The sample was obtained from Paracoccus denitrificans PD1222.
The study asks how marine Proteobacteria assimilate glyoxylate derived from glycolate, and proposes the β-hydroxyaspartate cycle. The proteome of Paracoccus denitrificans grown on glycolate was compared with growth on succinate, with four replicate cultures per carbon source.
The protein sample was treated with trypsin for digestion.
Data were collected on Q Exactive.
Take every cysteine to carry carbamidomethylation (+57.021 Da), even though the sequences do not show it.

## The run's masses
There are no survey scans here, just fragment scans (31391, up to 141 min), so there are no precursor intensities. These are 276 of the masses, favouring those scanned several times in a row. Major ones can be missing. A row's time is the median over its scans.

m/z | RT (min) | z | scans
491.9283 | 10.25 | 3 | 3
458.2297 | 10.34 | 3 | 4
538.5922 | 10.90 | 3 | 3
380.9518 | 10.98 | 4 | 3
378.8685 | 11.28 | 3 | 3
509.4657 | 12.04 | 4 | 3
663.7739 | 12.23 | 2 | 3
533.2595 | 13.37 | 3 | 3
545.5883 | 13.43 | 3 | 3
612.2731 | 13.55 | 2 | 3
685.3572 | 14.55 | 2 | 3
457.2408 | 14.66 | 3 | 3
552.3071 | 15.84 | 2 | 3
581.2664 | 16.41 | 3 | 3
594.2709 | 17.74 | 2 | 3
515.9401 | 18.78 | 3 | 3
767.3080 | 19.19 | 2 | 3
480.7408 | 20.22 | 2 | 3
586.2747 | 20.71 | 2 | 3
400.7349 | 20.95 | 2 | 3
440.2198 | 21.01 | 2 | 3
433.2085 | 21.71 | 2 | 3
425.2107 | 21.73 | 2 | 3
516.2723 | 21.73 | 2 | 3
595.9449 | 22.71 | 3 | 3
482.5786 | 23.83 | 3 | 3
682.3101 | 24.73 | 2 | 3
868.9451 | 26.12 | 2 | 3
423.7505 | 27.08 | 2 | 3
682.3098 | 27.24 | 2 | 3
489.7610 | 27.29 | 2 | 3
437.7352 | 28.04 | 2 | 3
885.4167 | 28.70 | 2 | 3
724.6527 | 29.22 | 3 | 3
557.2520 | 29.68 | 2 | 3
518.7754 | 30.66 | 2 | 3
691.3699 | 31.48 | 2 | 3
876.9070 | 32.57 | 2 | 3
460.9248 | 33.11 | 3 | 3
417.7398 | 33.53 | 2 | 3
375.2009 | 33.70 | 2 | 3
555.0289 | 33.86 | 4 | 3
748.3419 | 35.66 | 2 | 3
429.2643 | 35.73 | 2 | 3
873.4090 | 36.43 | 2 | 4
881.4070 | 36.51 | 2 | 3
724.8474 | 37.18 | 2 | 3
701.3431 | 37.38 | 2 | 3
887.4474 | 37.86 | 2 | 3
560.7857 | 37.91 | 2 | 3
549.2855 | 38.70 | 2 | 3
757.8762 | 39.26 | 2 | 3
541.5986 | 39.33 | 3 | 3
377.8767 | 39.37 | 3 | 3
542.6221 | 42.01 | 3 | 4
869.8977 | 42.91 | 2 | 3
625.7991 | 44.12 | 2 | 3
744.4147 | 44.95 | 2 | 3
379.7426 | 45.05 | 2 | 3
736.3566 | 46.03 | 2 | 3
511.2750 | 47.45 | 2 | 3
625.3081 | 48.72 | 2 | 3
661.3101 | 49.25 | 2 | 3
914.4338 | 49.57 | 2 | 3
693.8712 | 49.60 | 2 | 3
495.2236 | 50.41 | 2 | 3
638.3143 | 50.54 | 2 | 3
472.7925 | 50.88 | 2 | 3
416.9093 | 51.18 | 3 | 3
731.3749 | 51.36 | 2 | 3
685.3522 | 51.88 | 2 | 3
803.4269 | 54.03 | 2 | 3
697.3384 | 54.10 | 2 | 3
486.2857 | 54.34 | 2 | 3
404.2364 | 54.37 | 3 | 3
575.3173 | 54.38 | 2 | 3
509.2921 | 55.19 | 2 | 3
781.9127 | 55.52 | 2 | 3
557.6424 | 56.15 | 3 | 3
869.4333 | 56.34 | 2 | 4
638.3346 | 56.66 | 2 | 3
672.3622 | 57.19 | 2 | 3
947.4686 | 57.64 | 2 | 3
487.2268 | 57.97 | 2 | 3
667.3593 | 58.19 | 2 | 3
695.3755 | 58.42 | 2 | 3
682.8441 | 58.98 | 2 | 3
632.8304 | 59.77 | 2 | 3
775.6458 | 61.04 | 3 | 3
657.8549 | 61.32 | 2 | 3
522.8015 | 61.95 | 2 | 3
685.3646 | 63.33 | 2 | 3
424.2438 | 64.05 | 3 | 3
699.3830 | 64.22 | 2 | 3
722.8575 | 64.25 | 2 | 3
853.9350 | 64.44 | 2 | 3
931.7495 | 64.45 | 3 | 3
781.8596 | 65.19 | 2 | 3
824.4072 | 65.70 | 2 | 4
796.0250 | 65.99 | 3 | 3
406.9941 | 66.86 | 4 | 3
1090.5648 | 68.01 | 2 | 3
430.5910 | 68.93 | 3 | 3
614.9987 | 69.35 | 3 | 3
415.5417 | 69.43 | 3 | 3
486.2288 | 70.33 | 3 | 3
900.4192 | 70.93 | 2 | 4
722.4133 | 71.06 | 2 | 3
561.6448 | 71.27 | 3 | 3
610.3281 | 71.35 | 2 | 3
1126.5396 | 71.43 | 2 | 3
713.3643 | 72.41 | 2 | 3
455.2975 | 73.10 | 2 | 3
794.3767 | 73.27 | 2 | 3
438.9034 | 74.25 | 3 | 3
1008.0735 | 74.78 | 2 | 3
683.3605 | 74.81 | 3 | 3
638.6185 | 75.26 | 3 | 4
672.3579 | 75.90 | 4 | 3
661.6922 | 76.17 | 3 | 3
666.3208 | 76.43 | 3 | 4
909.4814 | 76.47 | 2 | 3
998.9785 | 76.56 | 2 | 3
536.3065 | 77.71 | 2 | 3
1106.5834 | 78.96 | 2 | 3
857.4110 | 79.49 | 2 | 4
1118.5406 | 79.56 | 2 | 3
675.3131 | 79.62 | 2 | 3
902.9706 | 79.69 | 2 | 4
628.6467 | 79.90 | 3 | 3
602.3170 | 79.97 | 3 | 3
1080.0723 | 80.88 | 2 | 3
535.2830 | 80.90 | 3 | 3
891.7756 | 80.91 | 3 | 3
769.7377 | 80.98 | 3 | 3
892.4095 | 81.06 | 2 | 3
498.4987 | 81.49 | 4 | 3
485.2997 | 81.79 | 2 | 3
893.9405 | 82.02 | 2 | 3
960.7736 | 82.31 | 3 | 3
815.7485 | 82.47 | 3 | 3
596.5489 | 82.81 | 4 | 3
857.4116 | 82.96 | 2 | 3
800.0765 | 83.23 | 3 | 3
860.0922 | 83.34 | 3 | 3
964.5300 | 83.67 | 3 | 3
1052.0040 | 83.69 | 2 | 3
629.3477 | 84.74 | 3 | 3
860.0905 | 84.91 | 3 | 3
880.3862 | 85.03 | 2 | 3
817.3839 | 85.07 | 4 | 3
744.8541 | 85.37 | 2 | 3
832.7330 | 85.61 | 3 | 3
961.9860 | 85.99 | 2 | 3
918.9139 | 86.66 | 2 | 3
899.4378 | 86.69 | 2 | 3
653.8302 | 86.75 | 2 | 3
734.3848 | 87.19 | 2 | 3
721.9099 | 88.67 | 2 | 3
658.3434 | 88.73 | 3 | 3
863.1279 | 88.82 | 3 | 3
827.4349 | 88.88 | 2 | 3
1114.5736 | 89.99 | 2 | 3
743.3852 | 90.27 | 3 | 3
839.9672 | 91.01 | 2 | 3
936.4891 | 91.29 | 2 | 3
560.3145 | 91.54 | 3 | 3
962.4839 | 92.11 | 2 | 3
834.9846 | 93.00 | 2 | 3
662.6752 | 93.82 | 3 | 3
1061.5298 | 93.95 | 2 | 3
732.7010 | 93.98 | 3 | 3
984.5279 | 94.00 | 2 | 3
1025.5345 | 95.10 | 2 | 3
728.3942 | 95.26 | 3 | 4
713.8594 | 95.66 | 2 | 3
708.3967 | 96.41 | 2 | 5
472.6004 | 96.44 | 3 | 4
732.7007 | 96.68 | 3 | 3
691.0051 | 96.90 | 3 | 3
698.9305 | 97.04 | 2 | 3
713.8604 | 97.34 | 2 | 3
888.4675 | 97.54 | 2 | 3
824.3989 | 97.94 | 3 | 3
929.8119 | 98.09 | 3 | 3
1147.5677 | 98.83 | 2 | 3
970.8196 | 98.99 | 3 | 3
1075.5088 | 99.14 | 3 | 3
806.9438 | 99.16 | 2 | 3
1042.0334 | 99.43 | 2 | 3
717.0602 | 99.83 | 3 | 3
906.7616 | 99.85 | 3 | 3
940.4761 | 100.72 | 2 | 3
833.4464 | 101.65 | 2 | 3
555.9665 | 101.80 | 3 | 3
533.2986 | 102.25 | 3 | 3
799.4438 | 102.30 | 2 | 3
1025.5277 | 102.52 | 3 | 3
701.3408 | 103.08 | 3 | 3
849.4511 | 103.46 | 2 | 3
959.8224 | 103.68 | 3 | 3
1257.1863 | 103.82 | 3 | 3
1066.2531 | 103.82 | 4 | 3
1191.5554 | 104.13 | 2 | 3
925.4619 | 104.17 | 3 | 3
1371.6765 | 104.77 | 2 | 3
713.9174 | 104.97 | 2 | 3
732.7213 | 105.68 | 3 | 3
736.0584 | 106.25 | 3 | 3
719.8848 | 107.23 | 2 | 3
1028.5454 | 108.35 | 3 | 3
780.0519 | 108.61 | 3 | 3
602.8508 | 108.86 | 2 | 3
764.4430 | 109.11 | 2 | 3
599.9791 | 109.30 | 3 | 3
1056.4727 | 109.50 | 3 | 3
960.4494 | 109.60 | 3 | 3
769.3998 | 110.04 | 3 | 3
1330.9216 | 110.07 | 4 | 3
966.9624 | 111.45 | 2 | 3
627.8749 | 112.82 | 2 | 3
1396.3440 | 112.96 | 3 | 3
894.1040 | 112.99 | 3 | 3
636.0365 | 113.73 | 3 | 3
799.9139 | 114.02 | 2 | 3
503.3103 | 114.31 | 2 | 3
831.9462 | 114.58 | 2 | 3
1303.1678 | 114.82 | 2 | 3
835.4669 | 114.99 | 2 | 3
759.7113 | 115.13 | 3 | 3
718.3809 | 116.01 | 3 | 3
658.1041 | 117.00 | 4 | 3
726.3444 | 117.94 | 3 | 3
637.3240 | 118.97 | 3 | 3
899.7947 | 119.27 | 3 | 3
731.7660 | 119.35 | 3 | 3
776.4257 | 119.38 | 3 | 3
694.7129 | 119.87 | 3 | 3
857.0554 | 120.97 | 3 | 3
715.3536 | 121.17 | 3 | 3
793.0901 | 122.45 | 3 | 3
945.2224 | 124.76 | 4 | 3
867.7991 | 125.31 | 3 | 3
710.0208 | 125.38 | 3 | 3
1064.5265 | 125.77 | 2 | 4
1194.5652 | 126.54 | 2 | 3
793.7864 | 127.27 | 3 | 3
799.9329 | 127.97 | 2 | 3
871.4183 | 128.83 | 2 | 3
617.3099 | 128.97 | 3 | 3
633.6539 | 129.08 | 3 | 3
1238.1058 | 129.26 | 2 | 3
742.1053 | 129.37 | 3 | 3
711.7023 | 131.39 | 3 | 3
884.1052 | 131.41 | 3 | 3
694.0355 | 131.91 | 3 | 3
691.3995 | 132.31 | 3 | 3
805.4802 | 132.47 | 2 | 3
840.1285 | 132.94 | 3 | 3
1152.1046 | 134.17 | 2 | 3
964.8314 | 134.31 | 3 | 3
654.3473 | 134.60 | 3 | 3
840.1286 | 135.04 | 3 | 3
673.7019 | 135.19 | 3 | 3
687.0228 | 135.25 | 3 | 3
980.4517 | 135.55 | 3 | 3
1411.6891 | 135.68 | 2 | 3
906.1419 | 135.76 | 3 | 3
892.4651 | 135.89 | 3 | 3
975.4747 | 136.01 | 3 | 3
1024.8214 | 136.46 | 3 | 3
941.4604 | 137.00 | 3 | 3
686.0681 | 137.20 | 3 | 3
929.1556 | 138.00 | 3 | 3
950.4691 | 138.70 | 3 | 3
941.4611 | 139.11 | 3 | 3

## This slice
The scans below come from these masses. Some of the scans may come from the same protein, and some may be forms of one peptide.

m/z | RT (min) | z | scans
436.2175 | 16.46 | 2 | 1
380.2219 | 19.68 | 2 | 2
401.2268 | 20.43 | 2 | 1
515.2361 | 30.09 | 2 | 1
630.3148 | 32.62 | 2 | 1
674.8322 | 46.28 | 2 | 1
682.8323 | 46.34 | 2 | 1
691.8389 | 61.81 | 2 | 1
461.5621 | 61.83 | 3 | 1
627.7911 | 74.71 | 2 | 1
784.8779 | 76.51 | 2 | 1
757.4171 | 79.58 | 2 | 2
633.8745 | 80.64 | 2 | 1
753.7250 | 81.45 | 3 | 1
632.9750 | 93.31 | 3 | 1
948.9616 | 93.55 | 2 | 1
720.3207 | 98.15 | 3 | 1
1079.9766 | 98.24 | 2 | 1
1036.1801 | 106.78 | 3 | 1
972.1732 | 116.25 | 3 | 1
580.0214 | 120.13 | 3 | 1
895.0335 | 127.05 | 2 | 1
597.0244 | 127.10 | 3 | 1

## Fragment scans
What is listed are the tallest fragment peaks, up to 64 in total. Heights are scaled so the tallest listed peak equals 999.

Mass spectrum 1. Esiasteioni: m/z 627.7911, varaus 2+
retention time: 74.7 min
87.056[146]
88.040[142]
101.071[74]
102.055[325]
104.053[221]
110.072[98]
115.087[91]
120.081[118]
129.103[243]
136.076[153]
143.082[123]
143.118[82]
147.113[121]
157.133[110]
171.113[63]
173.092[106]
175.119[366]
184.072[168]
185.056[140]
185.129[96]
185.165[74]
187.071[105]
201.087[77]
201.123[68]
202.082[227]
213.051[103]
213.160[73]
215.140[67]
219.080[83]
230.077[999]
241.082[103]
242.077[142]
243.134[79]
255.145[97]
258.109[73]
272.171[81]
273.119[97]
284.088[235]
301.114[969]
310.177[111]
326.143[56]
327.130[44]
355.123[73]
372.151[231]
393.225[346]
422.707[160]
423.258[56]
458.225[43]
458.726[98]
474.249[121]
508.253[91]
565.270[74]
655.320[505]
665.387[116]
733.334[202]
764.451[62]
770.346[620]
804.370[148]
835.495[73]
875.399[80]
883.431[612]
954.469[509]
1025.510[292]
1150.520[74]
Peak assignments:
* 87.056 = a1
* 88.040 = immonium D
* 115.087 = internal AA-CO
* 120.081 = immonium F
* 143.082 = internal AA
* 157.133 = internal AL-CO
* 175.119 = y1
* 185.129 = internal AL
* 187.071 = internal DA
* 202.082 = a2
* 213.051 = b2-NH3
* 230.077 = b2
* 258.109 = internal DAA
* 273.119 = a3
* 284.088 = b3-NH3
* 301.114 = b3
* 355.123 = b4-NH3
* 372.151 = b4
* 393.225 = y3
* 508.253 = y4
* 655.320 = y5
* 770.346 = y6
* 883.431 = y7
* 954.469 = y8
* 1025.510 = y9
Likeliest peptide: NDAALDFDFAR
Certainty: 0.99
Source protein: Arginine--tRNA ligase (argS, A1B373)

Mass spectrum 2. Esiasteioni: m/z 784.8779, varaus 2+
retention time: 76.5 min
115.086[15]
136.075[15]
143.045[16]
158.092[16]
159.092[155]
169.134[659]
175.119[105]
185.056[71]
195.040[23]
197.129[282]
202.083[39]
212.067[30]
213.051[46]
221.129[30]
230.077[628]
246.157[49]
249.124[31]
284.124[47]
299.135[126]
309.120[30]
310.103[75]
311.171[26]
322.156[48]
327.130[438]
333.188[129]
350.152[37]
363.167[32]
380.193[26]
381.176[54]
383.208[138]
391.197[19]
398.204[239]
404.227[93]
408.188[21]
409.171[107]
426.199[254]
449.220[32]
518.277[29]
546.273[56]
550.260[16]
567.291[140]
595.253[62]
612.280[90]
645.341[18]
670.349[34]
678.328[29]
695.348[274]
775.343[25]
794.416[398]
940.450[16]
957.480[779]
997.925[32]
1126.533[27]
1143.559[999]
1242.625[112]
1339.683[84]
Peak assignments:
* 136.075 = immonium Y
* 158.092 = y1-NH3
* 159.092 = immonium W
* 169.134 = internal PV-CO
* 175.119 = y1
* 197.129 = internal PV
* 202.083 = a2
* 212.067 = b2-H2O
* 213.051 = b2-NH3
* 230.077 = b2
* 246.157 = y2
* 299.135 = a3
* 309.120 = b3-H2O
* 310.103 = b3-NH3
* 311.171 = internal NPV
* 322.156 = internal WY-CO
* 327.130 = b3
* 333.188 = y3
* 350.152 = internal WY
* 363.167 = internal QYA
* 383.208 = internal PVW
* 391.197 = internal YVQ
* 398.204 = a4
* 404.227 = y4
* 408.188 = b4-H2O
* 409.171 = b4-NH3
* 426.199 = b4
* 449.220 = internal VWY
* 546.273 = internal PVWY
* 550.260 = y5-NH3
* 567.291 = y5
* 595.253 = b5-NH3
* 612.280 = b5
* 645.341 = internal PVWYV
* 670.349 = y11++
* 678.328 = y6-NH3
* 695.348 = y6
* 775.343 = b6
* 794.416 = y7
* 940.450 = y8-NH3
* 957.480 = y8
* 1126.533 = y9-NH3
* 1143.559 = y9
* 1242.625 = y10
* 1339.683 = y11
Likeliest peptide: DNPVWYVQYASAR
Certainty: 0.99
Source protein: Arginine--tRNA ligase (argS, A1B373)

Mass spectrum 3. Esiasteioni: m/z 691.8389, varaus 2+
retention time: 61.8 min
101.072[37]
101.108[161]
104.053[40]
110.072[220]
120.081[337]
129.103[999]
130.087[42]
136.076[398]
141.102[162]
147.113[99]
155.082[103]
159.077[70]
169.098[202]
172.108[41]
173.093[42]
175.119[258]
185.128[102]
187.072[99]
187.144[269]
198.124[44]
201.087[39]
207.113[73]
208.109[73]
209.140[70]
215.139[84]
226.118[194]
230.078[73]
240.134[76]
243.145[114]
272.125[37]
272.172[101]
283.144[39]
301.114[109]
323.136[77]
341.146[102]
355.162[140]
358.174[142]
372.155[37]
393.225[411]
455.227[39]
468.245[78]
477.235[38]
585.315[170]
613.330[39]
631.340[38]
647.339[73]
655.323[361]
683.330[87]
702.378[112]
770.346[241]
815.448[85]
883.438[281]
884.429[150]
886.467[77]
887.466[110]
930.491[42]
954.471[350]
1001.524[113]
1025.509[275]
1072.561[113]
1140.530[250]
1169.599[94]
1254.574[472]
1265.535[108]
Relative to scan 1, the neutral mass is about 128.10 Da heavier. Shared peaks include scan 1's y1, y3, y5, y6, y7, y8 and y9. Moved by the same mass: that scan's b2 to 358.174 (b3 here).
Peak assignments:
* 101.108 = a1
* 120.081 = immonium F
* 159.077 = internal DA-CO
* 175.119 = y1
* 185.128 = internal AL
* 187.072 = internal DA
* 226.118 = b2-NH3
* 230.078 = internal ND
* 243.145 = b2
* 301.114 = internal NDA
* 341.146 = b3-NH3
* 358.174 = b3
* 393.225 = y3
* 613.330 = b6
* 655.323 = y5
* 683.330 = prec-NH3++
* 770.346 = y6
* 883.438 = y7
* 954.471 = y8
* 1025.509 = y9
* 1140.530 = y10
* 1254.574 = y11
Likeliest peptide: KNDAALDFDFAR
Certainty: 0.99
Source protein: Arginine--tRNA ligase (argS, A1B373)

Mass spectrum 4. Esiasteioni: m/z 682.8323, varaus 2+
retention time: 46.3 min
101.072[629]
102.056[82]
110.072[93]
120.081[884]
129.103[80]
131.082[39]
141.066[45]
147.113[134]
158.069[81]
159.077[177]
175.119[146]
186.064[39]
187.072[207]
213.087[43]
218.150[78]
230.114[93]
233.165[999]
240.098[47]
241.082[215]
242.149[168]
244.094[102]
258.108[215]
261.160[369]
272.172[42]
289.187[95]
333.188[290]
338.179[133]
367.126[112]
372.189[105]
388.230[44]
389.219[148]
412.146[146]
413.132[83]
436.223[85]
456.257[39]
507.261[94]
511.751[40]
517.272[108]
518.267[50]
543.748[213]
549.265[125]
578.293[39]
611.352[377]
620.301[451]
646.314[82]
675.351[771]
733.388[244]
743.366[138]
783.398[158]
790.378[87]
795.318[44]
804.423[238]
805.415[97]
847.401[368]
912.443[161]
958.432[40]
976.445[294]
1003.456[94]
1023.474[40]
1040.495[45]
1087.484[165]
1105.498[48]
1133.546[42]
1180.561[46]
Peak assignments:
* 101.072 = immonium Q
* 102.056 = immonium E
* 120.081 = immonium F
* 129.103 = y1-H2O
* 147.113 = y1
* 159.077 = internal EG-CO
* 187.072 = internal EG
* 213.087 = internal DP
* 218.150 = y2
* 230.114 = internal QE-CO
* 233.165 = a2
* 240.098 = internal QE-H2O
* 242.149 = internal LQ
* 258.108 = internal QE
* 261.160 = b2
* 289.187 = y3
* 338.179 = y7++
* 372.189 = b3-NH3
* 389.219 = b3
* 436.223 = y4
* 507.261 = y5
* 518.267 = b4
* 543.748 = y11-H2O++
* 578.293 = y6
* 611.352 = y7-CH4SO
* 675.351 = y7
* 783.398 = y9-CH4SO
* 790.378 = y8
* 847.401 = y9
* 912.443 = y10-CH4SO
* 958.432 = y10-H2O
* 976.445 = y10
* 1087.484 = y11-NH3
Likeliest peptide: FLQEGDPAAM(ox)AAK
Certainty: 0.99
Source protein: Arginine--tRNA ligase (argS, A1B373)

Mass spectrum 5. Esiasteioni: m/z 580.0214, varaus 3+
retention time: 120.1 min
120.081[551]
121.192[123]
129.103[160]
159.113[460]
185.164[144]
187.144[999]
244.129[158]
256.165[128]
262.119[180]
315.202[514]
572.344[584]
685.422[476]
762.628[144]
Peak assignments:
* 129.103 = y1-H2O
* 159.113 = a2
* 244.129 = b3
* 256.165 = internal VGV
* 315.202 = y3
* 572.344 = y6
* 685.422 = y7
Likeliest peptide: SVGVVISAGLGILGVTPAK
Certainty: 0.60
Source protein: Arginine--tRNA ligase (argS, A1B373), if the peptide is right

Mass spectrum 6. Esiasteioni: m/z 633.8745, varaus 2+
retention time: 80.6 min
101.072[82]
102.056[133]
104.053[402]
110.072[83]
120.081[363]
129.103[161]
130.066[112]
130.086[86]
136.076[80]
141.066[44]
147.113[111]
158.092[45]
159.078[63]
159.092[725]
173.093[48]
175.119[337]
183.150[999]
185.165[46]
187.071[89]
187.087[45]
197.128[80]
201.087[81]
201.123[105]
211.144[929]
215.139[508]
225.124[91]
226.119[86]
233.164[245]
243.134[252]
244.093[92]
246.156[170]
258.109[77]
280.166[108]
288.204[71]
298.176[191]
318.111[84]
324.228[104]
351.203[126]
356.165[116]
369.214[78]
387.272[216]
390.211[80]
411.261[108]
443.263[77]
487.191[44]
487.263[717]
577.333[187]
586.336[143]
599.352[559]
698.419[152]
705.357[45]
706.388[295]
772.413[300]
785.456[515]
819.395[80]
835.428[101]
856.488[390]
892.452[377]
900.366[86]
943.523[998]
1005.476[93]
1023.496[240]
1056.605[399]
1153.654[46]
Peak assignments:
* 141.066 = internal SA-H2O
* 158.092 = y1-NH3
* 159.078 = internal SA
* 175.119 = y1
* 183.150 = a2
* 197.128 = internal VP
* 201.123 = internal LS
* 211.144 = b2
* 280.166 = internal PLS-H2O
* 288.204 = y2
* 298.176 = internal PLS
* 324.228 = b3
* 369.214 = internal PLSA
* 387.272 = y3
* 411.261 = b4
* 577.333 = y11++
* 599.352 = y5
* 698.419 = y6
* 785.456 = y7
* 856.488 = y8
* 943.523 = y9
* 1056.605 = y10
* 1153.654 = y11
Likeliest peptide: LPLSASVPDVIR
Certainty: 0.99
Source protein: NUDIX hydrolase (Pden_2044, A1B3P2)
Looks chimeric with: ELMGEAFLEAR, 2+, precursor 633.31. Ions: b2 243.134, y2 246.156, y6 706.388, y7 835.428, y8 892.452, y9 1023.496

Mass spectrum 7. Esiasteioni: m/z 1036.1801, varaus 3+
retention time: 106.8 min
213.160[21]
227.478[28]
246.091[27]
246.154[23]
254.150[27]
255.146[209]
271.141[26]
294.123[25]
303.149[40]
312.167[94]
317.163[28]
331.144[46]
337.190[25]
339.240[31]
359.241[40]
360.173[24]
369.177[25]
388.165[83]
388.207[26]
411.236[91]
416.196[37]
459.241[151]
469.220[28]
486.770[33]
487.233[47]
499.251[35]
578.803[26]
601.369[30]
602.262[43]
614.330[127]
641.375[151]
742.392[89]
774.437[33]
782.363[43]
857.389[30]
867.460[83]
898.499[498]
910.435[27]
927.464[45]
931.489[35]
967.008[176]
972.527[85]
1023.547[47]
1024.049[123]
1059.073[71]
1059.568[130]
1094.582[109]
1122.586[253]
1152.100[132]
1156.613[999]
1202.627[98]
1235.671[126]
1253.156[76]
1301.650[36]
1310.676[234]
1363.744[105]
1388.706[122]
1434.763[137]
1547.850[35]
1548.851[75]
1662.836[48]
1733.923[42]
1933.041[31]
Peak assignments:
* 246.091 = internal GMG
* 246.154 = y2
* 271.141 = internal AQA
* 303.149 = a4
* 331.144 = b4
* 359.241 = y3
* 388.165 = b5
* 459.241 = a6
* 469.220 = b6-H2O
* 487.233 = b6
* 601.369 = y5
* 602.262 = b7
* 774.437 = y14++
* 867.460 = y16++
* 898.499 = y8
* 931.489 = y17++
* 967.008 = y18++
* 1023.547 = y19++
* 1059.073 = y20++
* 1059.568 = y20++ 13C
* 1094.582 = y21++
* 1122.586 = y10
* 1152.100 = y22++
* 1202.627 = y23++
* 1235.671 = y11
* 1253.156 = y24++
* 1310.676 = y25++
* 1363.744 = y12
* 1388.706 = y27++
* 1434.763 = y13
* 1547.850 = y14
* 1733.923 = y16
* 1933.041 = y18
Likeliest peptide: AAGMGVDTTDAALAQADLAQLSHPAELELAR
Certainty: 0.90
Source protein: Arginine--tRNA ligase (argS, A1B373)

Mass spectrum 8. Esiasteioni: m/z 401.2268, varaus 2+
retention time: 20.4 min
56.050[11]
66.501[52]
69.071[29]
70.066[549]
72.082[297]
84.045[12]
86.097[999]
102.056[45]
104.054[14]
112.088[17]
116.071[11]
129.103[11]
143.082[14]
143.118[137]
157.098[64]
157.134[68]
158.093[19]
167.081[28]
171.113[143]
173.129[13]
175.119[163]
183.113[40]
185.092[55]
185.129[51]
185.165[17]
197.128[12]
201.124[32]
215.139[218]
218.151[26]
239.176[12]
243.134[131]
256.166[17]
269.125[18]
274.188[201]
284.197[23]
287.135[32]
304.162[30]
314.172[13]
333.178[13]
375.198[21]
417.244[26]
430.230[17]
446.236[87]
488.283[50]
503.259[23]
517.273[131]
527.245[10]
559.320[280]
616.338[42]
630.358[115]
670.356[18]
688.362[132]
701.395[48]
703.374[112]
Peak assignments:
* 84.045 = immonium E-H2O
* 86.097 = immonium L/I
* 102.056 = immonium E
* 112.088 = immonium R-NH3
* 143.082 = internal AA
* 157.134 = internal AI-CO
* 158.093 = y1-NH3
* 175.119 = y1
* 185.129 = internal AI
* 215.139 = a2
* 243.134 = b2
* 256.166 = internal AAI
* 287.135 = y2-NH3
* 304.162 = y2
* 314.172 = b3
* 417.244 = y3
* 488.283 = y4
* 559.320 = y5
* 670.356 = y6-H2O
* 688.362 = y6
Likeliest peptide: IEAAIER
Certainty: 0.60
Next best: IEAALER (prob. 0.30)
These differ only by I and L, which have the same mass.
Source protein: Arginine--tRNA ligase (argS, A1B373)
Looks chimeric with: VALAAAER, 2+, precursor 400.73. Ions: b2 171.113, b3 284.197, y3 375.198, y4 446.236, y5 517.273, y6 630.358, y7 701.395

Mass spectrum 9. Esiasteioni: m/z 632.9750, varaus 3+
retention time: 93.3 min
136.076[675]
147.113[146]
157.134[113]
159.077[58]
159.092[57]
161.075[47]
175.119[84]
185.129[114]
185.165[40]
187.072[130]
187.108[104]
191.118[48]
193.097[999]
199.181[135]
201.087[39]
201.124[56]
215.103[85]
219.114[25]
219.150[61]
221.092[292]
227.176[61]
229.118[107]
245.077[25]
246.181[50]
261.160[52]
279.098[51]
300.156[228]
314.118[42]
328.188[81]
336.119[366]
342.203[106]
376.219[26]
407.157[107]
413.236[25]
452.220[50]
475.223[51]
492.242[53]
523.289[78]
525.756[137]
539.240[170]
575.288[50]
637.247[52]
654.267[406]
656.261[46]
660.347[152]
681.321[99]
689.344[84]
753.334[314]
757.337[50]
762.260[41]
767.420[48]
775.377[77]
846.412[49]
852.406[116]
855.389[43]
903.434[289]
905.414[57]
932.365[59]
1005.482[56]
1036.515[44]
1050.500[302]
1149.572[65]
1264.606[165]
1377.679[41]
Peak assignments:
* 136.076 = immonium Y
* 147.113 = y1
* 157.134 = internal AL-CO
* 159.077 = internal DA-CO
* 185.129 = internal AL
* 187.072 = internal DA
* 187.108 = internal DV-CO
* 193.097 = a2
* 199.181 = internal LI-CO
* 201.124 = internal ID-CO
* 215.103 = internal DV
* 221.092 = b2
* 227.176 = internal LI
* 229.118 = internal ID
* 246.181 = y2
* 279.098 = internal YD
* 300.156 = internal DAL
* 328.188 = internal IDV
* 336.119 = b3
* 342.203 = internal LID
* 407.157 = b4
* 452.220 = y9++
* 523.289 = y5
* 525.756 = y10++
* 575.288 = y11++
* 660.347 = y6
* 689.344 = y13++
* 775.377 = y7
* 846.412 = y8
* 903.434 = y9
* 1050.500 = y10
* 1149.572 = y11
* 1264.606 = y12
* 1377.679 = y13
Likeliest peptide: GYDALIDVFGADHGGYVK
Certainty: 0.99
Source protein: Arginine--tRNA ligase (argS, A1B373)

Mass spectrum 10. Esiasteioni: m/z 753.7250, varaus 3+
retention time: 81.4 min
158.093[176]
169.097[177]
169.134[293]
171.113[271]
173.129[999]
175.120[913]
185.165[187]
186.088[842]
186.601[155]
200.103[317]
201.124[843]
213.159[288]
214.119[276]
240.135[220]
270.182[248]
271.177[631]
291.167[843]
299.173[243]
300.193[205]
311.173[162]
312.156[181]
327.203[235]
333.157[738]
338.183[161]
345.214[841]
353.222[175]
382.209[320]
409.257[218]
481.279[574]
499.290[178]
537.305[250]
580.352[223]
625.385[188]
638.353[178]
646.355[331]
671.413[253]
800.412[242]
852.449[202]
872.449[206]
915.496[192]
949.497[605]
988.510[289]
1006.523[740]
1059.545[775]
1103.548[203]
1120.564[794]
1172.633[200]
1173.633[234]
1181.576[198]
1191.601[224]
Peak assignments:
* 200.103 = b3
* 270.182 = internal VVA
* 271.177 = a4
* 291.167 = y3
* 299.173 = b4
* 300.193 = internal VTV
* 312.156 = internal PVD
* 382.209 = b5-H2O
* 481.279 = b6-H2O
* 499.290 = b6
* 537.305 = y5
* 580.352 = b7-H2O
* 638.353 = y6
* 852.449 = y8
* 949.497 = y9
* 988.510 = y10-H2O
* 1006.523 = y10
* 1103.548 = y11-NH3
* 1120.564 = y11
* 1191.601 = y12
Likeliest peptide: AAGVTVVAVDANANGPVDTFVGSK
Certainty: 0.90
Source protein: Monosaccharide ABC transporter substrate-binding protein, CUT2 family (Pden_2160, A1B408)

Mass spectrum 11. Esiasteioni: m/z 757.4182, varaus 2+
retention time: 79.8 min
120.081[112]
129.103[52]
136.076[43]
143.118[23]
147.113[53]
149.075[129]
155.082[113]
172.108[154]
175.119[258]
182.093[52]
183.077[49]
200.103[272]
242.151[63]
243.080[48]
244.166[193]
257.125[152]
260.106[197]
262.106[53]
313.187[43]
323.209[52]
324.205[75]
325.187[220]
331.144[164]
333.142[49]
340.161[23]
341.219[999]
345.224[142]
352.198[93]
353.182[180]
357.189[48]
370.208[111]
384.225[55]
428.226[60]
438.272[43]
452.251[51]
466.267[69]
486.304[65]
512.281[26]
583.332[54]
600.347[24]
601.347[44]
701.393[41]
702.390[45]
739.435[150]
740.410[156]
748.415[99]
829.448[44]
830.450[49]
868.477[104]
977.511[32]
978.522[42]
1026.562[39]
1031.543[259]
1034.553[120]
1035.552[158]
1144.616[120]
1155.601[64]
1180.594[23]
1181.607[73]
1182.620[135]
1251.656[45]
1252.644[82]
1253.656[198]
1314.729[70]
Peak assignments:
* 129.103 = y1-H2O
* 136.076 = immonium Y
* 147.113 = y1
* 172.108 = a2
* 182.093 = b2-H2O
* 183.077 = b2-NH3
* 200.103 = b2
* 242.151 = internal AGL
* 244.166 = y2
* 257.125 = b3
* 323.209 = y3-H2O
* 341.219 = y3
* 352.198 = b4-H2O
* 353.182 = b4-NH3
* 370.208 = b4
* 452.251 = y4-H2O
* 466.267 = b5-NH3
* 739.435 = y7
* 748.415 = prec-H2O++
* 868.477 = y8
* 1026.562 = b10-H2O
* 1031.543 = y9
* 1144.616 = y10
* 1155.601 = b11-H2O
* 1314.729 = y12
Likeliest peptide: QAGLIYEGVLEPPK
Certainty: 0.99
Source protein: Arginine--tRNA ligase (argS, A1B373)
Looks chimeric with: MQAFGFQTNPLTR, 2+, precursor 755.88. Ions: y1 175.119, b2 260.106, b3 331.144, y4 486.304, y5 600.347, y6 701.393, y7 829.448, y11 1251.656

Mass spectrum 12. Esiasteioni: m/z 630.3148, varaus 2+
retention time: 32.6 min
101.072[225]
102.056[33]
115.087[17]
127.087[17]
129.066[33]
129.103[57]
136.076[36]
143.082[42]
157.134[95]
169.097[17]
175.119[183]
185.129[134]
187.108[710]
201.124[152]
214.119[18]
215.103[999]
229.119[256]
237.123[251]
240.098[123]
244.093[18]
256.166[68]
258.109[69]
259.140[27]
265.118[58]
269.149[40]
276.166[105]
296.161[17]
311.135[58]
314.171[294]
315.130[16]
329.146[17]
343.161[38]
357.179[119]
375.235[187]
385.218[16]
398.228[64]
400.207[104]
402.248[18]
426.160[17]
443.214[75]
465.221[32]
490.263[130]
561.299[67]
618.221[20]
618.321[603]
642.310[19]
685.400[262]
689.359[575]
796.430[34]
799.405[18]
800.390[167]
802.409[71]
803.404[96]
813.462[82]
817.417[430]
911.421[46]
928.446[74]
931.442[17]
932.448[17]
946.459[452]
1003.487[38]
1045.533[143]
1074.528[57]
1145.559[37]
Peak assignments:
* 101.072 = immonium Q
* 102.056 = immonium E
* 129.066 = internal AG
* 175.119 = y1
* 187.108 = a2
* 201.124 = internal VT
* 215.103 = b2
* 229.119 = internal VE
* 240.098 = internal EQ-H2O
* 244.093 = internal GAD
* 258.109 = internal EQ
* 259.140 = y2-NH3
* 276.166 = y2
* 296.161 = b3-H2O
* 311.135 = internal EQA-H2O
* 314.171 = b3
* 315.130 = internal AGAD
* 329.146 = internal EQA
* 343.161 = internal GADV
* 357.179 = internal VEQ
* 375.235 = y3
* 400.207 = y8-H2O++
* 443.214 = b4
* 465.221 = y9-NH3++
* 490.263 = y4
* 561.299 = y5
* 618.321 = y6
* 642.310 = b6
* 689.359 = y7
* 799.405 = y8-H2O
* 800.390 = y8-NH3
* 817.417 = y8
* 928.446 = y9-H2O
* 946.459 = y9
* 1045.533 = y10
Likeliest peptide: DVVEQAGADVTR
Certainty: 0.99
Source protein: Arginine--tRNA ligase (argS, A1B373)

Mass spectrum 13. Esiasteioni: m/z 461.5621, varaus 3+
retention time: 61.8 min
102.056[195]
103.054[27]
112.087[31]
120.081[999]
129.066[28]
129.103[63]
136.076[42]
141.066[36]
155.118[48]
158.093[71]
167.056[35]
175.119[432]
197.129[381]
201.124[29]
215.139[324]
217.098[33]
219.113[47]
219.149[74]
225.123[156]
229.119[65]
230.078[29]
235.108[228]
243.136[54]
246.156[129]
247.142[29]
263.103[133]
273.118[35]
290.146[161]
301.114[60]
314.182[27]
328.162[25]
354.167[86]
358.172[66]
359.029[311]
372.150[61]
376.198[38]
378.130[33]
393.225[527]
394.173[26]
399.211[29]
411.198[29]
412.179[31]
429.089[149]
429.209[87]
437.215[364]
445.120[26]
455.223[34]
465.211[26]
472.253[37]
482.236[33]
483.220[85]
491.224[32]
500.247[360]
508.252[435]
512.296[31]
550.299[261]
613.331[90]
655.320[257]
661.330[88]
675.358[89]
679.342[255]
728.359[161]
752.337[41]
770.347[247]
The same neutral mass as scan 3, in a different charge state and at about the same time. Recurring here: that scan's b3, b6, y1, y3, y5 and y6.
Peak assignments:
* 112.087 = immonium R-NH3
* 120.081 = immonium F
* 158.093 = y1-NH3
* 175.119 = y1
* 201.124 = internal LD-CO
* 219.113 = internal FA
* 229.119 = internal LD
* 230.078 = internal ND
* 235.108 = internal DF-CO
* 246.156 = y2
* 263.103 = internal DF
* 301.114 = internal NDA
* 328.162 = y5++
* 358.172 = b3
* 372.150 = internal NDAA
* 376.198 = y3-NH3
* 378.130 = internal DFD
* 393.225 = y3
* 411.198 = b4-H2O
* 412.179 = b4-NH3
* 429.209 = b4
* 472.253 = a5
* 482.236 = b5-H2O
* 483.220 = b5-NH3
* 491.224 = y4-NH3
* 500.247 = b5
* 508.252 = y4
* 613.331 = b6
* 655.320 = y5
* 728.359 = b7
* 752.337 = y6-H2O
* 770.347 = y6
Likeliest peptide: KNDAALDFDFAR
Certainty: 0.99
Source protein: Arginine--tRNA ligase (argS, A1B373)

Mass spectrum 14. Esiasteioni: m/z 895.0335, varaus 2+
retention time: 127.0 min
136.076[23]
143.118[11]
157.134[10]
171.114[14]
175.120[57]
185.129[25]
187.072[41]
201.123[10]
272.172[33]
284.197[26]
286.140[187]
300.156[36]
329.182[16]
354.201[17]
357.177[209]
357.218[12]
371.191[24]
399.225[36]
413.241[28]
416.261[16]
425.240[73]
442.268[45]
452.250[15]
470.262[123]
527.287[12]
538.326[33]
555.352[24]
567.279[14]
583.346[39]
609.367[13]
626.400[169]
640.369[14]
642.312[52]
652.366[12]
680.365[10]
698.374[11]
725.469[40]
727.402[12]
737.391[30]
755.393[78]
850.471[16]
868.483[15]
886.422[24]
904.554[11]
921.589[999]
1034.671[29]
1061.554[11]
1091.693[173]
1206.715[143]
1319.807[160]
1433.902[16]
Peak assignments:
* 143.118 = internal VA-CO
* 157.134 = internal AI-CO
* 171.114 = internal VA
* 175.120 = y1
* 185.129 = internal AI
* 187.072 = b2
* 284.197 = internal VAI
* 286.140 = b3
* 300.156 = internal EVA
* 329.182 = a4
* 357.177 = b4
* 399.225 = internal ILDG
* 413.241 = internal EVAI
* 416.261 = y3
* 442.268 = a5
* 452.250 = b5-H2O
* 470.262 = b5
* 555.352 = a6
* 583.346 = b6
* 609.367 = y5-NH3
* 626.400 = y5
* 680.365 = b7-H2O
* 698.374 = b7
* 725.469 = y6
* 727.402 = a8
* 737.391 = b8-H2O
* 755.393 = b8
* 850.471 = b9-H2O
* 868.483 = b9
* 921.589 = y8
* 1034.671 = y9
* 1091.693 = y10
* 1206.715 = y11
* 1319.807 = y12
Likeliest peptide: GEVAILDGIPVVPILQR
Certainty: 0.99
Source protein: Monosaccharide ABC transporter substrate-binding protein, CUT2 family (Pden_2160, A1B408)

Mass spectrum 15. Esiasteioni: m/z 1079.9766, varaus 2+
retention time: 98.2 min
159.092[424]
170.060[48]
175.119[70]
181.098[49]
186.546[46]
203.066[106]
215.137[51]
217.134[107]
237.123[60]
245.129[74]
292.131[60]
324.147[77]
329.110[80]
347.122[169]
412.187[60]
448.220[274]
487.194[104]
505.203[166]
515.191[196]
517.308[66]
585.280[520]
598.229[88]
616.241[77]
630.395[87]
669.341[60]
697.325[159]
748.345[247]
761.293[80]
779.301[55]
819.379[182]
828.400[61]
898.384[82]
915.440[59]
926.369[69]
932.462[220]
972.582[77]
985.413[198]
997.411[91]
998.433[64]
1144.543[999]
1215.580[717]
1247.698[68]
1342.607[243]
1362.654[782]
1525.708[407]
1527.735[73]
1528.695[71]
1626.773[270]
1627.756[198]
Peak assignments:
* 159.092 = immonium W
* 203.066 = b2
* 324.147 = internal HW
* 329.110 = b4-H2O
* 347.122 = b4
* 412.187 = internal TYF
* 448.220 = y3
* 515.191 = b5-H2O
* 585.280 = y4
* 616.241 = b6-H2O
* 748.345 = y5
* 779.301 = b7-H2O
* 819.379 = y6
* 915.440 = y7-NH3
* 926.369 = b8-H2O
* 932.462 = y7
* 997.411 = b9-H2O
* 1144.543 = y9
* 1215.580 = y10
* 1362.654 = y11
* 1525.708 = y12
* 1626.773 = y13
Likeliest peptide: SDGSWTYFAPDIAYHWDK
Certainty: 0.99
Source protein: Arginine--tRNA ligase (argS, A1B373)

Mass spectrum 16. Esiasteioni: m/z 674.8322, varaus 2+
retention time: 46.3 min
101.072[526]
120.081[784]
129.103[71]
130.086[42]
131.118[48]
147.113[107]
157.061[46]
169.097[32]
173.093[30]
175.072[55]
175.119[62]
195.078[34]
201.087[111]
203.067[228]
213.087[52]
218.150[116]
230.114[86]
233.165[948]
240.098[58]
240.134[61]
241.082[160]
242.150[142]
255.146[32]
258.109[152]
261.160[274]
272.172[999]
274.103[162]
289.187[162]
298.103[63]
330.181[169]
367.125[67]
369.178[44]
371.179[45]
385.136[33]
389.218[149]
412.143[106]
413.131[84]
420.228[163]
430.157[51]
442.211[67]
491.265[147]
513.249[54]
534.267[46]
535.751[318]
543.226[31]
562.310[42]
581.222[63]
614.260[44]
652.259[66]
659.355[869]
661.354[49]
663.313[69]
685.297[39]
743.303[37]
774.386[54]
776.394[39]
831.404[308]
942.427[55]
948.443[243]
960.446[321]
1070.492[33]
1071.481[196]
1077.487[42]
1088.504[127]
Compared with scan 4, this peptide measures about 16.00 Da lighter. The peaks in common include scan 4's b2, b3, y1, y2 and y3. Moved by the same mass, divided by the ion's charge: that scan's y4 to 420.228, y5 to 491.265, y7 to 659.355, y7++ to 330.181, y8 to 774.386.
Peak assignments:
* 101.072 = immonium Q
* 120.081 = immonium F
* 129.103 = y1-H2O
* 130.086 = y1-NH3
* 147.113 = y1
* 169.097 = internal PA
* 213.087 = internal DP
* 218.150 = y2
* 230.114 = internal QE-CO
* 233.165 = a2
* 240.098 = internal QE-H2O
* 240.134 = internal PAA
* 242.150 = internal LQ
* 258.109 = internal QE
* 261.160 = b2
* 289.187 = y3
* 330.181 = y7++
* 389.218 = b3
* 420.228 = y4
* 430.157 = internal QEGD
* 442.211 = internal PAAMA
* 491.265 = y5
* 513.249 = internal PAAMAA
* 535.751 = y11-H2O++
* 659.355 = y7
* 774.386 = y8
* 831.404 = y9
* 942.427 = y10-H2O
* 960.446 = y10
* 1070.492 = y11-H2O
* 1071.481 = y11-NH3
* 1088.504 = y11
Likeliest peptide: FLQEGDPAAMAAK
Certainty: 0.99
Source protein: Arginine--tRNA ligase (argS, A1B373)
Looks chimeric with: SDAEDGLEFDPR, 2+, precursor 675.79. Ions: y1 175.119, b2 203.067, y2 272.172, b3 274.103, y4 534.267, y5 663.313, y6 776.394, y8 948.443, y9 1077.487

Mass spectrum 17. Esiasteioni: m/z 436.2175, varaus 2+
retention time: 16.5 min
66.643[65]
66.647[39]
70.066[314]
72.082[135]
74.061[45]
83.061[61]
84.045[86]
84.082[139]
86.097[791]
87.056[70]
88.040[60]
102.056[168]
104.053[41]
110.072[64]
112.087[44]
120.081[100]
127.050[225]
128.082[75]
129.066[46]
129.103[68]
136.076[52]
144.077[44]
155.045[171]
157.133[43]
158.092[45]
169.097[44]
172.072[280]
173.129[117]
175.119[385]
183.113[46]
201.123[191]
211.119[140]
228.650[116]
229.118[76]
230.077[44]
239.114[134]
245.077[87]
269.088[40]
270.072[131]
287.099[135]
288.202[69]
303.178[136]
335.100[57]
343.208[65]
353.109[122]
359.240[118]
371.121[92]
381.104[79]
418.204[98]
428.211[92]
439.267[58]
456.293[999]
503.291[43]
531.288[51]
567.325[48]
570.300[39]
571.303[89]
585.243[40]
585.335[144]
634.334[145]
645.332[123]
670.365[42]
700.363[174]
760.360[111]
Peak assignments:
* 70.066 = immonium P
* 84.045 = immonium E-H2O
* 86.097 = immonium L/I
* 87.056 = immonium N
* 88.040 = immonium D
* 102.056 = immonium E
* 112.087 = immonium R-NH3
* 144.077 = a2
* 155.045 = b2-NH3
* 158.092 = y1-NH3
* 169.097 = internal PA
* 172.072 = b2
* 175.119 = y1
* 228.650 = y4++
* 230.077 = internal ND
* 245.077 = internal DE
* 269.088 = b3-H2O
* 270.072 = b3-NH3
* 287.099 = b3
* 288.202 = y2
* 359.240 = y3
* 439.267 = y4-NH3
* 456.293 = y4
* 567.325 = y5-H2O
* 585.335 = y5
* 700.363 = y6
Likeliest peptide: GNDEPALR
Certainty: 0.99
Source protein: Arginine--tRNA ligase (argS, A1B373)

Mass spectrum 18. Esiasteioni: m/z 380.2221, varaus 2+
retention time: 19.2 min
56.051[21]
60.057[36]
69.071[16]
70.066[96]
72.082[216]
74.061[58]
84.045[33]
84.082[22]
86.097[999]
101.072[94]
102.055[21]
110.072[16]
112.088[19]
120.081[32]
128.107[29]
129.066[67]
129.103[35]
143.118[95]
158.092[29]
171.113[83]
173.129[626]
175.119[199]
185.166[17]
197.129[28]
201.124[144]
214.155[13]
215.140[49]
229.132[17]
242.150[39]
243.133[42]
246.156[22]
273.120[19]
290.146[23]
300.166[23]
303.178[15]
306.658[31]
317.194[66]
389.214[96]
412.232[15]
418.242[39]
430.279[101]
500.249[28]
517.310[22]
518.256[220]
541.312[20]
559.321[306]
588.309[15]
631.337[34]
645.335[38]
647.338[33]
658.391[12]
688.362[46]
Peak assignments:
* 72.082 = immonium V
* 74.061 = a1
* 84.045 = immonium E-H2O
* 86.097 = immonium L/I
* 102.055 = immonium E
* 112.088 = immonium R-NH3
* 158.092 = y1-NH3
* 173.129 = a2
* 175.119 = y1
* 201.124 = b2
* 215.140 = internal EI-CO
* 229.132 = y2-NH3
* 243.133 = internal EI
* 246.156 = y2
* 300.166 = y3-NH3
* 317.194 = y3
* 430.279 = y4
* 541.312 = y5-H2O
* 559.321 = y5
* 658.391 = y6
Likeliest peptide: TVEIAAR
Certainty: 0.99
Source protein: Arginine--tRNA ligase (argS, A1B373)

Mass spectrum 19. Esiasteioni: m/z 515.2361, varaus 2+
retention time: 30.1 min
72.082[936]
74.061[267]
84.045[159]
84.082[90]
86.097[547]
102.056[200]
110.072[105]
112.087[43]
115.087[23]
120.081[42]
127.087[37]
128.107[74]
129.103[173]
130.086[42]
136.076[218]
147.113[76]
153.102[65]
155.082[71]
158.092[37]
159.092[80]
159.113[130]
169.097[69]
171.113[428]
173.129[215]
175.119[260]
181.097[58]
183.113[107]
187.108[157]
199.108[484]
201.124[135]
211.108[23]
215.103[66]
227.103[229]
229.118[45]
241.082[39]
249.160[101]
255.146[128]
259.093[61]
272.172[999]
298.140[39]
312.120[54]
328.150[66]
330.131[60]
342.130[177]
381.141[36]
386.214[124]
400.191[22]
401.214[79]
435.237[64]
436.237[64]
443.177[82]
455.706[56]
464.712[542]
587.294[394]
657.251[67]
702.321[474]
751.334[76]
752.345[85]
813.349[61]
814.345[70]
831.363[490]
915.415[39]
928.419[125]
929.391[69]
Peak assignments:
* 74.061 = a1
* 84.045 = immonium E-H2O
* 102.056 = immonium E
* 112.087 = immonium R-NH3
* 158.092 = y1-NH3
* 159.092 = immonium W
* 171.113 = a2
* 175.119 = y1
* 181.097 = b2-H2O
* 199.108 = b2
* 227.103 = internal PE
* 255.146 = y2-NH3
* 272.172 = y2
* 328.150 = b3
* 342.130 = internal PED
* 401.214 = y3
* 443.177 = b4
* 455.706 = y7-H2O++
* 464.712 = y7++
* 587.294 = y4
* 657.251 = internal PEDWE
* 702.321 = y5
* 813.349 = y6-H2O
* 831.363 = y6
* 928.419 = y7
Likeliest peptide: TPEDWEPR
Certainty: 0.99
Source protein: Arginine--tRNA ligase (argS, A1B373)

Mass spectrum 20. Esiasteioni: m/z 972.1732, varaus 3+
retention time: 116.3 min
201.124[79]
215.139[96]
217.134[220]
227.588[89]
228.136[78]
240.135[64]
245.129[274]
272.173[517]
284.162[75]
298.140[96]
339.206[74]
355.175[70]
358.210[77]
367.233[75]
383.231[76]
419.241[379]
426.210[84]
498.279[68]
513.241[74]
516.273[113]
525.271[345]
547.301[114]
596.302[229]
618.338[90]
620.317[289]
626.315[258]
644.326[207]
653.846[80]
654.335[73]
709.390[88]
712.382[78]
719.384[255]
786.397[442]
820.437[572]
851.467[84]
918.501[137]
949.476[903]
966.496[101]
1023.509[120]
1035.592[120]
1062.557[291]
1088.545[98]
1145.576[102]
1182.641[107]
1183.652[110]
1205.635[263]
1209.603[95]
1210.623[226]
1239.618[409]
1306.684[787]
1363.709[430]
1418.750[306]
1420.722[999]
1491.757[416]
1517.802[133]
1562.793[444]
Peak assignments:
* 215.139 = b2
* 217.134 = internal PF-CO
* 228.136 = internal VQ
* 245.129 = internal PF
* 272.173 = y2
* 284.162 = b3-H2O
* 298.140 = internal APE
* 358.210 = internal PFI
* 383.231 = b4-H2O
* 419.241 = y3
* 516.273 = b5
* 525.271 = internal PEAVQ
* 547.301 = y4
* 596.302 = y10-H2O++
* 618.338 = y5
* 626.315 = b7-H2O
* 644.326 = b7
* 653.846 = y11++
* 719.384 = y6
* 820.437 = y7
* 949.476 = y8
* 966.496 = prec-NH3+++
* 1062.557 = y9
* 1239.618 = b13
* 1306.684 = y11
* 1363.709 = y12
* 1420.722 = y13
* 1491.757 = y14
* 1562.793 = y15
Likeliest peptide: LTSVDGAPEAVQAIAAGGPFIETTAQFPR
Certainty: 0.99
Source protein: Monosaccharide ABC transporter substrate-binding protein, CUT2 family (Pden_2160, A1B408)
Looks chimeric with: WPAAVGGVGMVPAEYLIGR, 2+, precursor 972.01. Ions: b3 355.175, y8 918.501, y11 1205.635, y14 1418.750

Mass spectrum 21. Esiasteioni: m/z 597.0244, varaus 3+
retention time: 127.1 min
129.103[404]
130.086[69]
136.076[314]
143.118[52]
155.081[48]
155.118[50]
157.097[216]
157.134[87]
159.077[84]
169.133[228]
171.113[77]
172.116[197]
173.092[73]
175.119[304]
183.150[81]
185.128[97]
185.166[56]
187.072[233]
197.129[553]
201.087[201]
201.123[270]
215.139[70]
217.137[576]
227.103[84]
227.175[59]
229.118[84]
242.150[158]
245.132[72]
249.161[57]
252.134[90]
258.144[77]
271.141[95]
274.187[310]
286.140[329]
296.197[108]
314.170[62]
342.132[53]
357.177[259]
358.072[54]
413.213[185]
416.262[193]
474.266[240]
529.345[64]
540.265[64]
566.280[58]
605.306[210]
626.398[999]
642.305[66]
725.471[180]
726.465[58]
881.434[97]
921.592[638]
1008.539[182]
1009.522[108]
Same neutral mass as scan 14, in a different charge state and at about the same time. Shared peaks include that scan's b2, b3, b4, y1, y3, y5, y6 and y8.
Peak assignments:
* 159.077 = a2
* 175.119 = y1
* 187.072 = b2
* 258.144 = a3
* 286.140 = b3
* 296.197 = internal PVV
* 357.177 = b4
* 416.262 = y3
* 529.345 = y4
* 626.398 = y5
* 725.471 = y6
* 921.592 = y8
Likeliest peptide: GEVAILDGIPVVPILQR
Certainty: 0.99
Source protein: Monosaccharide ABC transporter substrate-binding protein, CUT2 family (Pden_2160, A1B408)

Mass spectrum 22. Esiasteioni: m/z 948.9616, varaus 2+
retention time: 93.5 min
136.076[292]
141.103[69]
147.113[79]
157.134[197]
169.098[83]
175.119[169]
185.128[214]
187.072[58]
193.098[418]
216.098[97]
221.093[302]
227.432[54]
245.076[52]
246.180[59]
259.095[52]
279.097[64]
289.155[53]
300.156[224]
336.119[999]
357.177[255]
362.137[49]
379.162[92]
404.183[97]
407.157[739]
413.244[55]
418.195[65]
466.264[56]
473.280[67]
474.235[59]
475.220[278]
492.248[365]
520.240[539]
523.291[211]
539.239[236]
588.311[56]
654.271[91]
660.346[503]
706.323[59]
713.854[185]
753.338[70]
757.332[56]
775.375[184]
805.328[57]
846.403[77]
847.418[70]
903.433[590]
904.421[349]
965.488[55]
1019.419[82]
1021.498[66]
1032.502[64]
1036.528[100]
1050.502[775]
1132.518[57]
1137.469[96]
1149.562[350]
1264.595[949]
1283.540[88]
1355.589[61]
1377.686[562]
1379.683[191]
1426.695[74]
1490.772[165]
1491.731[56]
Same neutral mass as scan 9, at another charge and at about the same time. Recurring here: scan 9's y6, y7, y8, y9, y10, y11, y12 and y13.
Peak assignments:
* 136.076 = immonium Y
* 147.113 = y1
* 157.134 = internal AL-CO
* 185.128 = internal AL
* 187.072 = internal DA
* 193.098 = a2
* 221.093 = b2
* 246.180 = y2
* 279.097 = internal YD
* 300.156 = internal DAL
* 336.119 = b3
* 379.162 = a4
* 407.157 = b4
* 466.264 = y4
* 492.248 = a5
* 520.240 = b5
* 523.291 = y5
* 660.346 = y6
* 775.375 = y7
* 846.403 = y8
* 847.418 = b8
* 903.433 = y9
* 1032.502 = y10-H2O
* 1050.502 = y10
* 1149.562 = y11
* 1264.595 = y12
* 1377.686 = y13
* 1490.772 = y14
Likeliest peptide: GYDALIDVFGADHGGYVK
Certainty: 0.99
Source protein: Arginine--tRNA ligase (argS, A1B373)

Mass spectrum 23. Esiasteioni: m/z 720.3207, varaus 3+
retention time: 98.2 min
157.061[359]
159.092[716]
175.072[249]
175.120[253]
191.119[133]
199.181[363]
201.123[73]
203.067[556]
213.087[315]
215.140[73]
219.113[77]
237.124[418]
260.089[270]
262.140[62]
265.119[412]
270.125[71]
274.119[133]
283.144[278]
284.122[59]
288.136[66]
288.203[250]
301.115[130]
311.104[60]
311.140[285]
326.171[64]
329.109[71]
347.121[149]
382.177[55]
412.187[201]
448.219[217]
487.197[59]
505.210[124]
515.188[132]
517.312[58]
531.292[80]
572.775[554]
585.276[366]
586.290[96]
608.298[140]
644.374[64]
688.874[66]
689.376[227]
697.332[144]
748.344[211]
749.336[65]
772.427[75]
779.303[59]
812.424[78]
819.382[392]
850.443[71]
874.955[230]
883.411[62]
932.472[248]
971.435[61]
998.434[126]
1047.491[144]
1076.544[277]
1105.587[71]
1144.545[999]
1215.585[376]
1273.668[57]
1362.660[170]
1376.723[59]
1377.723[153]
The same neutral mass as scan 15, in a different charge state and at about the same time. The peaks in common include that scan's y3, y4, y5, y6, y7, y9, y10 and y11.
Peak assignments:
* 159.092 = immonium W
* 175.072 = a2
* 191.119 = internal FA-CO
* 203.067 = b2
* 213.087 = internal PD
* 219.113 = internal FA
* 237.124 = internal TY-CO
* 260.089 = b3
* 262.140 = y2
* 265.119 = internal TY
* 270.125 = internal WT-H2O
* 274.119 = internal SW
* 283.144 = internal YF-CO
* 288.136 = internal WT
* 311.140 = internal YF
* 326.171 = internal PDI
* 329.109 = b4-H2O
* 347.121 = b4
* 382.177 = internal YFA
* 412.187 = internal TYF
* 448.219 = y3
* 515.188 = b5-H2O
* 572.775 = y9++
* 585.276 = y4
* 608.298 = y10++
* 697.332 = internal PDIAYH
* 748.344 = y5
* 779.303 = b7-H2O
* 819.382 = y6
* 932.472 = y7
* 1047.491 = y8
* 1144.545 = y9
* 1215.585 = y10
* 1362.660 = y11
Likeliest peptide: SDGSWTYFAPDIAYHWDK
Certainty: 0.99
Source protein: Arginine--tRNA ligase (argS, A1B373)

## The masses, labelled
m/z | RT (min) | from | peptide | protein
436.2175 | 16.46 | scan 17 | GNDEPALR | argS
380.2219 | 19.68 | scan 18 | TVEIAAR | argS
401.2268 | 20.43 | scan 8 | IEAAIER (I or L uncertain) | argS
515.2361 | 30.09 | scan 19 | TPEDWEPR | argS
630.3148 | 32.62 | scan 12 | DVVEQAGADVTR | argS
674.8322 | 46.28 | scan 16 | FLQEGDPAAMAAK | argS
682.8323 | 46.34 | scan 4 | FLQEGDPAAM(ox)AAK | argS
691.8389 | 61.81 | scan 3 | KNDAALDFDFAR | argS
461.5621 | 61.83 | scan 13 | KNDAALDFDFAR | argS
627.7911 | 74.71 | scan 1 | NDAALDFDFAR | argS
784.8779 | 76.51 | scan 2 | DNPVWYVQYASAR | argS
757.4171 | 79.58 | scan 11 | QAGLIYEGVLEPPK | argS
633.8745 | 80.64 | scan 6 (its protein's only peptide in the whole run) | LPLSASVPDVIR | NUDIX hydrolase (A1B3P2) (rests on one peptide)
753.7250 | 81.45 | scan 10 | AAGVTVVAVDANANGPVDTFVGSK | Monosaccharide ABC transporter substrate-binding protein, CUT2 family (A1B408)
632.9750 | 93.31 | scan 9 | GYDALIDVFGADHGGYVK | argS
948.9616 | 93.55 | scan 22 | GYDALIDVFGADHGGYVK | argS
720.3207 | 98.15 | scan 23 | SDGSWTYFAPDIAYHWDK | argS
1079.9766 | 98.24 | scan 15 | SDGSWTYFAPDIAYHWDK | argS
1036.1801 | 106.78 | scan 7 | AAGMGVDTTDAALAQADLAQLSHPAELELAR | argS
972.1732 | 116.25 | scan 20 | LTSVDGAPEAVQAIAAGGPFIETTAQFPR | Monosaccharide ABC transporter substrate-binding protein, CUT2 family (A1B408)
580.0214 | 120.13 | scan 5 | SVGVVISAGLGILGVTPAK (uncertain) | argS, if the peptide is right
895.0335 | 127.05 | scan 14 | GEVAILDGIPVVPILQR | Monosaccharide ABC transporter substrate-binding protein, CUT2 family (A1B408)
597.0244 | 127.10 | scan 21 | GEVAILDGIPVVPILQR | Monosaccharide ABC transporter substrate-binding protein, CUT2 family (A1B408)

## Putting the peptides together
- Scans 1, 2, 3, 4, 7, 8, 9, 11, 12, 13, 15, 16, 17, 18, 19, 22 and 23: 13 peptides of Arginine--tRNA ligase (argS, A1B373). These scans cover residues 271-277, 280-293, 296-303, 324-341, 345-362, 409-420, 427-438, 445-457, 465-495, 503-509 and 534-554 of its 581 residues. Scan 5 may belong here too.
- Scans 10, 14, 20 and 21: 3 peptides of Monosaccharide ABC transporter substrate-binding protein, CUT2 family (Pden_2160, A1B408). These scans cover residues 103-126, 146-162 and 232-260 of its 301 residues.